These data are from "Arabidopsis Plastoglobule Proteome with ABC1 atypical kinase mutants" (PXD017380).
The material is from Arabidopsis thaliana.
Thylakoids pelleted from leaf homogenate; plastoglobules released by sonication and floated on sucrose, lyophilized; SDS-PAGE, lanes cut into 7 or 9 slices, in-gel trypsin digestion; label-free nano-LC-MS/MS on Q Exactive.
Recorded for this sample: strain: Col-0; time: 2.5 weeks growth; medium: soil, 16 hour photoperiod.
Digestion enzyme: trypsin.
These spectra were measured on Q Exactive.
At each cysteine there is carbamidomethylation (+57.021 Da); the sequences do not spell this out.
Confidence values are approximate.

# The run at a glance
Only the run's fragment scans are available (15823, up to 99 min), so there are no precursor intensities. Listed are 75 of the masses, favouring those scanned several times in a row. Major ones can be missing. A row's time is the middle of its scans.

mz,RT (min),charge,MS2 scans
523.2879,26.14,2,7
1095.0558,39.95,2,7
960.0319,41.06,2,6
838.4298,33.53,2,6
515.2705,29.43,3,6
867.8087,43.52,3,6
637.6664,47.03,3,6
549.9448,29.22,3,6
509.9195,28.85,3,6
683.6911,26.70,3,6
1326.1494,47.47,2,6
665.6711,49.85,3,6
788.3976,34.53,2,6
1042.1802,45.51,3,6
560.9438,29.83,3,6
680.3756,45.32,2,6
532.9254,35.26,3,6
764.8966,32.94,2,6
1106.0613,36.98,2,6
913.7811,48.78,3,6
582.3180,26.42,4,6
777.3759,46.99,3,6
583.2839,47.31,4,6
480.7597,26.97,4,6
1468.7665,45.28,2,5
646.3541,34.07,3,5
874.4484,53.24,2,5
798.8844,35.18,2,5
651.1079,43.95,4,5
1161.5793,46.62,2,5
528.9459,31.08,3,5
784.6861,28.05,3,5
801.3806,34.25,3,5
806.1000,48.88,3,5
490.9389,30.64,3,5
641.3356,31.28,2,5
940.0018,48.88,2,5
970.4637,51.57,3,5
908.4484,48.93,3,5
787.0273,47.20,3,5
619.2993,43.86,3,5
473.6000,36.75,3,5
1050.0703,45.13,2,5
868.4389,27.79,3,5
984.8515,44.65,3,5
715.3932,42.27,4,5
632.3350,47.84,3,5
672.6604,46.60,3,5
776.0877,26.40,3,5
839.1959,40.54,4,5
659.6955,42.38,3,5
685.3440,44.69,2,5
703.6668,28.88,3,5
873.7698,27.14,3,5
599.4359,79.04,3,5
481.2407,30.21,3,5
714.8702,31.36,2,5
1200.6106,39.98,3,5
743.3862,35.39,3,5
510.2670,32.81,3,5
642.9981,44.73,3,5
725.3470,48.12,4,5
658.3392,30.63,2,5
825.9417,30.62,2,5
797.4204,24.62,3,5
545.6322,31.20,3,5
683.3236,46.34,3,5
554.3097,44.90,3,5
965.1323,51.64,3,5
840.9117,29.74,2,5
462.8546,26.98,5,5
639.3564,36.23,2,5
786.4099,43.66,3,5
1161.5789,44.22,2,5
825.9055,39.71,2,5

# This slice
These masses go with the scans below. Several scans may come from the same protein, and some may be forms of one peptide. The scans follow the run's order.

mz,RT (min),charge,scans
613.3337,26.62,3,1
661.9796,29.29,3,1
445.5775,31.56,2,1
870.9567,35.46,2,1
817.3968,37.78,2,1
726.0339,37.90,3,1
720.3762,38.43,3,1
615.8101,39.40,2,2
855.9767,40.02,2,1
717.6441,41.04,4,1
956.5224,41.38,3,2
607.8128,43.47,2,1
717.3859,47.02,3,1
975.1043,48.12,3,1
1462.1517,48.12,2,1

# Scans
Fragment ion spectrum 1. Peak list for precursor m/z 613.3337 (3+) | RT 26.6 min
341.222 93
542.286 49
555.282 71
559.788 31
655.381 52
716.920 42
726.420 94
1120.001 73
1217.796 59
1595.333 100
Ranking:
1. IYEHKVDNIAINSPPK, probability 90%
Source protein: sphingolipid 8-(E/Z)-desaturase (AT9943_LOCUS9591, A0A7G2EHC9)
Peak annotations:
y3	341.222
y5	542.286
y6	655.381
y7	726.420

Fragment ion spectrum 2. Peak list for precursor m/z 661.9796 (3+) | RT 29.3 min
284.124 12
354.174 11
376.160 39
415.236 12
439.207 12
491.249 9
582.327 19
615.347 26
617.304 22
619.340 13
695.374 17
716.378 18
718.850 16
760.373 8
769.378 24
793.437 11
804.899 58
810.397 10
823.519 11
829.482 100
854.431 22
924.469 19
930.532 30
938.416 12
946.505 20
Ranking:
1. M[Oxidation]EVATDEDFTPIKQDTK, probability 99%
Source protein: Soluble inorganic pyrophosphatase 6, chloroplastic (PPA6, Q9LXC9)
Peak annotations:
b3	376.160
y4	491.249
int PIKQD	582.327
y5	619.340
y12++	718.850
y13-H2O++	760.373
y13++	769.378
y14++	804.899
y7	829.482
y15++	854.431
y8	930.532

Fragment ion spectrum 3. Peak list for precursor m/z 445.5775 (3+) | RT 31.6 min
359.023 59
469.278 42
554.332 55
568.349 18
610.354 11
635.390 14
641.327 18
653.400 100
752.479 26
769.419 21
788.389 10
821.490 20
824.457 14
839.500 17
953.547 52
Ranking:
1. ALKPSGVVSNFTN as its M+1 isotope, probability 90%
Source protein: Allene oxide cyclase 1, chloroplastic (AOC1, Q9LS03)
Peak annotations:
b6	554.332
b7-H2O	635.390
b7	653.400
b8	752.479
b9-H2O	821.490
b9	839.500
b10	953.547

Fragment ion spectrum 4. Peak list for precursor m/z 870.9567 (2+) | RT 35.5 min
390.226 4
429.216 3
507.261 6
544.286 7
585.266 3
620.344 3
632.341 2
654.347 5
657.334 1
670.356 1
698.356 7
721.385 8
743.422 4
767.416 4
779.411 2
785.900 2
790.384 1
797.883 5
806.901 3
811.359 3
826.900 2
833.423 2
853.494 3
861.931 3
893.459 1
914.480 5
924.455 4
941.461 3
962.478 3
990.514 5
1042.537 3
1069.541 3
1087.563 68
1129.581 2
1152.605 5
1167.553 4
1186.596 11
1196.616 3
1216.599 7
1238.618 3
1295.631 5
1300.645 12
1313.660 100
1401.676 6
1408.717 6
Ranking:
1. GIEKPEPPNFEIGWK, probability 99%
Source protein: Protein CHLORORESPIRATORY REDUCTION 41, chloroplastic (CRR41, Q9C685)
Peak annotations:
y9++	544.286
int PPNFE	585.266
y5	632.341
b6	654.347
y11++	657.334
int PPNFEI	698.356
y12++	721.385
y6	779.411
y13++	785.900
y14-H2O++	833.423
y7	893.459
b9	962.478
y8	990.514
y9-H2O	1069.541
y9	1087.563
y10	1216.599
b11	1238.618
y11-H2O	1295.631
y11	1313.660
b13	1408.717

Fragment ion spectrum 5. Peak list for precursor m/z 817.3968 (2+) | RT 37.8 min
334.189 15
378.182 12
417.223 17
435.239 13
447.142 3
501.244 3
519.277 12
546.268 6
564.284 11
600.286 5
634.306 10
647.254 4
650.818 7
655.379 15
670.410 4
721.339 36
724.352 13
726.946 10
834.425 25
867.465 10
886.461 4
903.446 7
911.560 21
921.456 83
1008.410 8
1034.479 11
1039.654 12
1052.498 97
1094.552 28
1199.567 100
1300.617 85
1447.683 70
Ranking:
1. SVFTFMSLSDDEKK, probability 99%
Source protein: Uncharacterized protein F13K9.23 (F13K9.23, Q9C7E0)
Peak annotations:
y4	519.277
b5-H2O	564.284
y10++	600.286
y5	634.306
y6	721.339
y12++	724.352
y7	834.425
y8-H2O	903.446
y8	921.456
y9-H2O	1034.479
y9	1052.498
y10	1199.567
y11	1300.617
y12	1447.683

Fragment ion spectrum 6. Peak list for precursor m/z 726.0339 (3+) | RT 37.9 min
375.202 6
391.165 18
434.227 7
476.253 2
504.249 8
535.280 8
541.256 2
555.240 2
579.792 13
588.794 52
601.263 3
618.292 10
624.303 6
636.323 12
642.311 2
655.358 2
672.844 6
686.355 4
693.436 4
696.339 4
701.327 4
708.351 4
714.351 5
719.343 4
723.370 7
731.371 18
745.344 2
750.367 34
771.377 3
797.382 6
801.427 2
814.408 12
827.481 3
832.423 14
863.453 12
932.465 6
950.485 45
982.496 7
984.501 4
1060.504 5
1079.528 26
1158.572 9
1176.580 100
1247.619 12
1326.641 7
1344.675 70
Ranking:
1. DQFINLTPAPESINTTSAEK, probability 99%
Source protein: Protein CHLORORESPIRATORY REDUCTION 41, chloroplastic (CRR41, Q9C685)
Peak annotations:
b3	391.165
y4	434.227
a4	476.253
b4	504.249
y5	535.280
y11-H2O++	579.792
y11++	588.794
b5-NH3	601.263
b5	618.292
y6	636.323
int PESINT	642.311
y13++	672.844
b6-NH3	714.351
y14++	723.370
b6	731.371
y7	750.367
b7-H2O	814.408
b7	832.423
y8	863.453
y9	950.485
b9-H2O	982.496
y10	1079.528
y11-H2O	1158.572
y11	1176.580
y12	1247.619
y13	1344.675

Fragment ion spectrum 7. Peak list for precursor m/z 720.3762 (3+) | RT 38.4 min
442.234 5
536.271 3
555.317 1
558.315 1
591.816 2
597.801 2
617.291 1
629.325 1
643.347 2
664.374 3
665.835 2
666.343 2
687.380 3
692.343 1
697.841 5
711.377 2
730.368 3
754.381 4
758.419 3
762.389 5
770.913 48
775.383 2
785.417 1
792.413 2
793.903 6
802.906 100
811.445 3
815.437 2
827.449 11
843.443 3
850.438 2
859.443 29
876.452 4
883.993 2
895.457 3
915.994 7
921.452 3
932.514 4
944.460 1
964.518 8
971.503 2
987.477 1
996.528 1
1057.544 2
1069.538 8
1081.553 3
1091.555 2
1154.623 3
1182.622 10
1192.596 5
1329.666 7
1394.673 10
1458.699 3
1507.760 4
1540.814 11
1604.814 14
Ranking:
1. SGSPLIPLAEFREPEIM[Oxidation]EK, probability 90%
Source protein: hypothetical protein (AXX17_At3g48390, A0A384LEC5)
Peak annotations:
b5	442.234
b6	555.317
y9++	597.801
y16+++	643.347
y11++	697.841
y12++	754.381
y13-CH4SO++	770.913
y13-H2O++	793.903
y13++	802.906
y14-CH4SO++	827.449
y14-H2O++	850.438
y14++	859.443
y15-CH4SO++	883.993
y15++	915.994
y16++	964.518
y11	1394.673
y12	1507.760
y13-CH4SO	1540.814
y13	1604.814

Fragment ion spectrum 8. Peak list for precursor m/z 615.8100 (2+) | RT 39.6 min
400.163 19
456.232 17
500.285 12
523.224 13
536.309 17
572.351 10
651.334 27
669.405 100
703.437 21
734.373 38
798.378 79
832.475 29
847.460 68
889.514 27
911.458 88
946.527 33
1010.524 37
Ranking:
1. GYVIM[Oxidation]DFLEK, probability 99%
Source protein: Protein CHLORORESPIRATORY REDUCTION 41, chloroplastic (CRR41, Q9C685)
Peak annotations:
y7++	456.232
int IM[Oxidation]DF	523.224
y4	536.309
y5	651.334
y6-CH4SO	734.373
y6	798.378
y7-CH4SO	847.460
y7	911.458
y8-CH4SO	946.527
y8	1010.524

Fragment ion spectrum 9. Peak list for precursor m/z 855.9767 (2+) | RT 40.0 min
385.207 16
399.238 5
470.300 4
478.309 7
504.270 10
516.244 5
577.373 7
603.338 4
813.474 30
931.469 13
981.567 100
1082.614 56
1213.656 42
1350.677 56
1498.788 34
Ranking:
1. LVGDLMTPAPLVVEEK, probability 99%
Source protein: CBS domain-containing protein CBSX1, chloroplastic (CBSX1, O23193)
Peak annotations:
b4	385.207
y4	504.270
int PAPLVV	577.373
y5	603.338
y7	813.474
y9	981.567
y10	1082.614
y11	1213.656
y14	1498.788

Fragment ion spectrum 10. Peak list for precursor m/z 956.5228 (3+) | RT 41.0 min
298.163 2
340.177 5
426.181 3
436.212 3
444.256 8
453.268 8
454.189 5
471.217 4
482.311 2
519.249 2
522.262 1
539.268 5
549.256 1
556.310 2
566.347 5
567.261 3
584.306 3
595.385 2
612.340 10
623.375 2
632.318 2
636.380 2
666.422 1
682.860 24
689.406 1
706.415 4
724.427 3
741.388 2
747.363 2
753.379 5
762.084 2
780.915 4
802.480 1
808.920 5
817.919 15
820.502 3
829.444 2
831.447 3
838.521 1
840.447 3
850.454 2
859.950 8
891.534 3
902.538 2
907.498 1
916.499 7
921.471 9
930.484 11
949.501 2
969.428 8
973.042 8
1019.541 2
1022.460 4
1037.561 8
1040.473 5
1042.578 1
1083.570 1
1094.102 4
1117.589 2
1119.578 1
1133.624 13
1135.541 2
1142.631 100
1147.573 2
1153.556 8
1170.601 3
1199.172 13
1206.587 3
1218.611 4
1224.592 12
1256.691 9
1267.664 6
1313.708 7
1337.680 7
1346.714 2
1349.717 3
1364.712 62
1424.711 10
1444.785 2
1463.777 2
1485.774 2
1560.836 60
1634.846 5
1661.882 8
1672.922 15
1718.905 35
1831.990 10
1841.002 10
Ranking:
1. GLANDLPLELIGTPVPPSKDVEPAPEAK, probability 99%
Source protein: Allene oxide cyclase 1, chloroplastic (AOC1, Q9LS03)
Peak annotations:
y6-NH3++	298.163
b5-NH3	454.189
b5	471.217
a6	556.310
b6	584.306
y6	612.340
int PLELIG	623.375
y13++	682.860
y7	741.388
y15++	780.915
y16++	831.447
y8	840.447
y17++	859.950
y18-H2O++	907.498
y18++	916.499
y19++	973.042
b10-NH3	1019.541
y20++	1037.561
y10	1083.570
y21++	1094.102
y22-H2O++	1133.624
y22++	1142.631
y11	1170.601
y23++	1199.172
y24++	1256.691
y12	1267.664
y25++	1313.708
y13-H2O	1346.714
y13	1364.712
y14	1463.777
y15	1560.836
y16	1661.882
y17	1718.905
y18	1831.990

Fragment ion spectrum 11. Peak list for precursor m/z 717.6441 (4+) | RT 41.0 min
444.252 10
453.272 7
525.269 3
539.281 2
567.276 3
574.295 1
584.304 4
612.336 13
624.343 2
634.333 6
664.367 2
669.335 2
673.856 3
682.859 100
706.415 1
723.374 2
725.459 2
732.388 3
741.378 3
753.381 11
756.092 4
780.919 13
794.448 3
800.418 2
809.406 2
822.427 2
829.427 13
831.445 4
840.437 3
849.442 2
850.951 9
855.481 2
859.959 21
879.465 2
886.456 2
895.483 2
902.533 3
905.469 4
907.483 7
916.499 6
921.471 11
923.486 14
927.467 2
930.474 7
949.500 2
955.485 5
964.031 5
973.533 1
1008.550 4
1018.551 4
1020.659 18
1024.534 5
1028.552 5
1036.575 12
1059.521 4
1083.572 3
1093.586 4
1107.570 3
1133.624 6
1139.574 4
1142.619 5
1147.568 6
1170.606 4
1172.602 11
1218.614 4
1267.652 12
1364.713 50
Same neutral mass as scan 10, in a different charge state and at about the same time. Recurring here: that scan's y12, y13, y13++, y15++, y16++, y17++, y18++ and y22++.
Ranking:
1. GLANDLPLELIGTPVPPSKDVEPAPEAK, probability 99%
Source protein: Allene oxide cyclase 1, chloroplastic (AOC1, Q9LS03)
Peak annotations:
y4	444.252
int LPLE	453.272
int PPSKD	525.269
b6-NH3	567.276
b6	584.304
y6	612.336
y12++	634.333
y13-H2O++	673.856
y13++	682.859
y7-H2O	723.374
y14++	732.388
y7	741.378
y15++	780.919
b8	794.448
y8-H2O	822.427
y16++	831.445
y8	840.437
y17-H2O++	850.951
y17++	859.959
b9-H2O	905.469
y18-H2O++	907.483
y18++	916.499
b9	923.486
y9	955.485
y19-H2O++	964.031
b10-H2O	1018.551
y20-H2O++	1028.552
b10	1036.575
y10	1083.572
y22-H2O++	1133.624
y22++	1142.619
y11	1170.606
y12	1267.652
y13	1364.713

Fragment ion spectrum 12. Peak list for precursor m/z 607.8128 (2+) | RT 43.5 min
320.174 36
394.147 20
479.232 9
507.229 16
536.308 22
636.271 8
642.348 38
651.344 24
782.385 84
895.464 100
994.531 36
Compared with scan 8, this peptide measures about 15.99 Da lighter. Recurring here: that scan's y4 and y5. Moved by the same mass: scan 8's y6 to 782.385, y7 to 895.464, y8 to 994.531.
Ranking:
1. GYVIMDFLEK, probability 99%
Source protein: Protein CHLORORESPIRATORY REDUCTION 41, chloroplastic (CRR41, Q9C685)
Peak annotations:
int MDF	394.147
int IMDF	507.229
y4	536.308
y5	651.344
y6	782.385
y7	895.464
y8	994.531

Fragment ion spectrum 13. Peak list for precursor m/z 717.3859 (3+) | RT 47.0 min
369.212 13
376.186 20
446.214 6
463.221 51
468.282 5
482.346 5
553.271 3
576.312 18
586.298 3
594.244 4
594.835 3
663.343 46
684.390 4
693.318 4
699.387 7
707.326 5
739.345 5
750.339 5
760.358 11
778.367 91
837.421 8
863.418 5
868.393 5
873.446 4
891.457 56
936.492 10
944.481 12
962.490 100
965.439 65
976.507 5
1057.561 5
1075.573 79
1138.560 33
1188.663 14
Ranking:
1. LVGLVSDYDLLALDSISGSGR, probability 99%
Source protein: CBS domain-containing protein CBSX1, chloroplastic (CBSX1, O23193)
Peak annotations:
y4	376.186
y5	463.221
y6	576.312
y12++	594.835
y7	663.343
b7	684.390
y8-H2O	760.358
y8	778.367
y9-H2O	873.446
y9	891.457
b9-H2O	944.481
b9	962.490
b10-H2O	1057.561
b10	1075.573
b11	1188.663

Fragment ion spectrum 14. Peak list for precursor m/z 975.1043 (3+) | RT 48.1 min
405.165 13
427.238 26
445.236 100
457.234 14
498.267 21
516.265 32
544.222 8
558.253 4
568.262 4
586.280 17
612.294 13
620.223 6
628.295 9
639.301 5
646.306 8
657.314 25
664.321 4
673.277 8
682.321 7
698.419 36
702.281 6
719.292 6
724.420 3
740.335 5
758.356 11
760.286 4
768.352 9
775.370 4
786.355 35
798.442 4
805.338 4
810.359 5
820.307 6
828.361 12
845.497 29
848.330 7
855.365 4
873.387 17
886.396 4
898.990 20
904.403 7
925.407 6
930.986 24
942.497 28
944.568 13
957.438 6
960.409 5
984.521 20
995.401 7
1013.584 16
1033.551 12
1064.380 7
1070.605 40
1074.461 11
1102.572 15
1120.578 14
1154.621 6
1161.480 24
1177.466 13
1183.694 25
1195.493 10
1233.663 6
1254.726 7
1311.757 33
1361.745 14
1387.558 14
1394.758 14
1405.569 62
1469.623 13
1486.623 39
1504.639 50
Ranking:
1. DLLDEAESSNSEDVFESNPTEVAPSLE, probability 90%
Source protein: hypothetical protein (AT9943_LOCUS5426, A0A7G2E4E8)
Peak annotations:
y4	445.236
b4	457.234
y5-H2O	498.267
y5	516.265
b5-H2O	568.262
b5	586.280
b6-H2O	639.301
b6	657.314
a7	758.356
b7-H2O	768.352
b7	786.355
b8-H2O	855.365
b8	873.387
y9	942.497
b9	960.409
b10	1074.461
b11	1161.480
b13-H2O	1387.558
b13	1405.569
b14-H2O	1486.623
b14	1504.639

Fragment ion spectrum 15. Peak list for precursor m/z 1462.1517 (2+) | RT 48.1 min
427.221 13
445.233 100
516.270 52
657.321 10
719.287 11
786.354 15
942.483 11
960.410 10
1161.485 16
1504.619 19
The same neutral mass as scan 14, at another charge and at about the same time. The peaks in common include scan 14's b6, b7, b9, b11, b14, y4, y5 and y9.
Ranking:
1. DLLDEAESSNSEDVFESNPTEVAPSLE, probability 90%
Source protein: hypothetical protein (AT9943_LOCUS5426, A0A7G2E4E8)
Peak annotations:
y4-H2O	427.221
y4	445.233
y5	516.270
b6	657.321
b7	786.354
y9	942.483
b9	960.410
b11	1161.485
b14	1504.619

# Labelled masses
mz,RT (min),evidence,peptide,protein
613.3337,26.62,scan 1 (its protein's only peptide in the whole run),IYEHKVDNIAINSPPK,sphingolipid 8-(E/Z)-desaturase (A0A7G2EHC9) (rests on one peptide)
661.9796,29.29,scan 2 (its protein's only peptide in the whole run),M[Oxidation]EVATDEDFTPIKQDTK,PPA6 (rests on one peptide)
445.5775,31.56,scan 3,ALKPSGVVSNFTN as its M+1 isotope,AOC1
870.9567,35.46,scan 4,GIEKPEPPNFEIGWK,CRR41
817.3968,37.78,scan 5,SVFTFMSLSDDEKK,F13K9.23
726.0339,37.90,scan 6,DQFINLTPAPESINTTSAEK,CRR41
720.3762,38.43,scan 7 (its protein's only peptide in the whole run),SGSPLIPLAEFREPEIM[Oxidation]EK,hypothetical protein (A0A384LEC5) (rests on one peptide)
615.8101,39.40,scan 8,GYVIM[Oxidation]DFLEK,CRR41
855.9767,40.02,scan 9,LVGDLMTPAPLVVEEK,CBSX1
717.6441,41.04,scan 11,GLANDLPLELIGTPVPPSKDVEPAPEAK,AOC1
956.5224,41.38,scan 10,GLANDLPLELIGTPVPPSKDVEPAPEAK,AOC1
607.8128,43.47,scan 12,GYVIMDFLEK,CRR41
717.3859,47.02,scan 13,LVGLVSDYDLLALDSISGSGR,CBSX1
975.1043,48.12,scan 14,DLLDEAESSNSEDVFESNPTEVAPSLE,hypothetical protein (A0A7G2E4E8)
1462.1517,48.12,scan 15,DLLDEAESSNSEDVFESNPTEVAPSLE,hypothetical protein (A0A7G2E4E8)

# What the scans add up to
- Scans 3, 10 and 11: 2 peptides of Allene oxide cyclase 1, chloroplastic (AOC1, Q9LS03). These scans cover residues 214-254 of its 254 residues.
- Scans 4, 6, 8 and 12: 3 peptides of Protein CHLORORESPIRATORY REDUCTION 41, chloroplastic (CRR41, Q9C685). These scans cover residues 47-66, 85-99 and 111-120 of its 211 residues.
- Scans 9 and 13: 2 peptides of CBS domain-containing protein CBSX1, chloroplastic (CBSX1, O23193). These scans cover residues 120-140 and 170-185 of its 236 residues.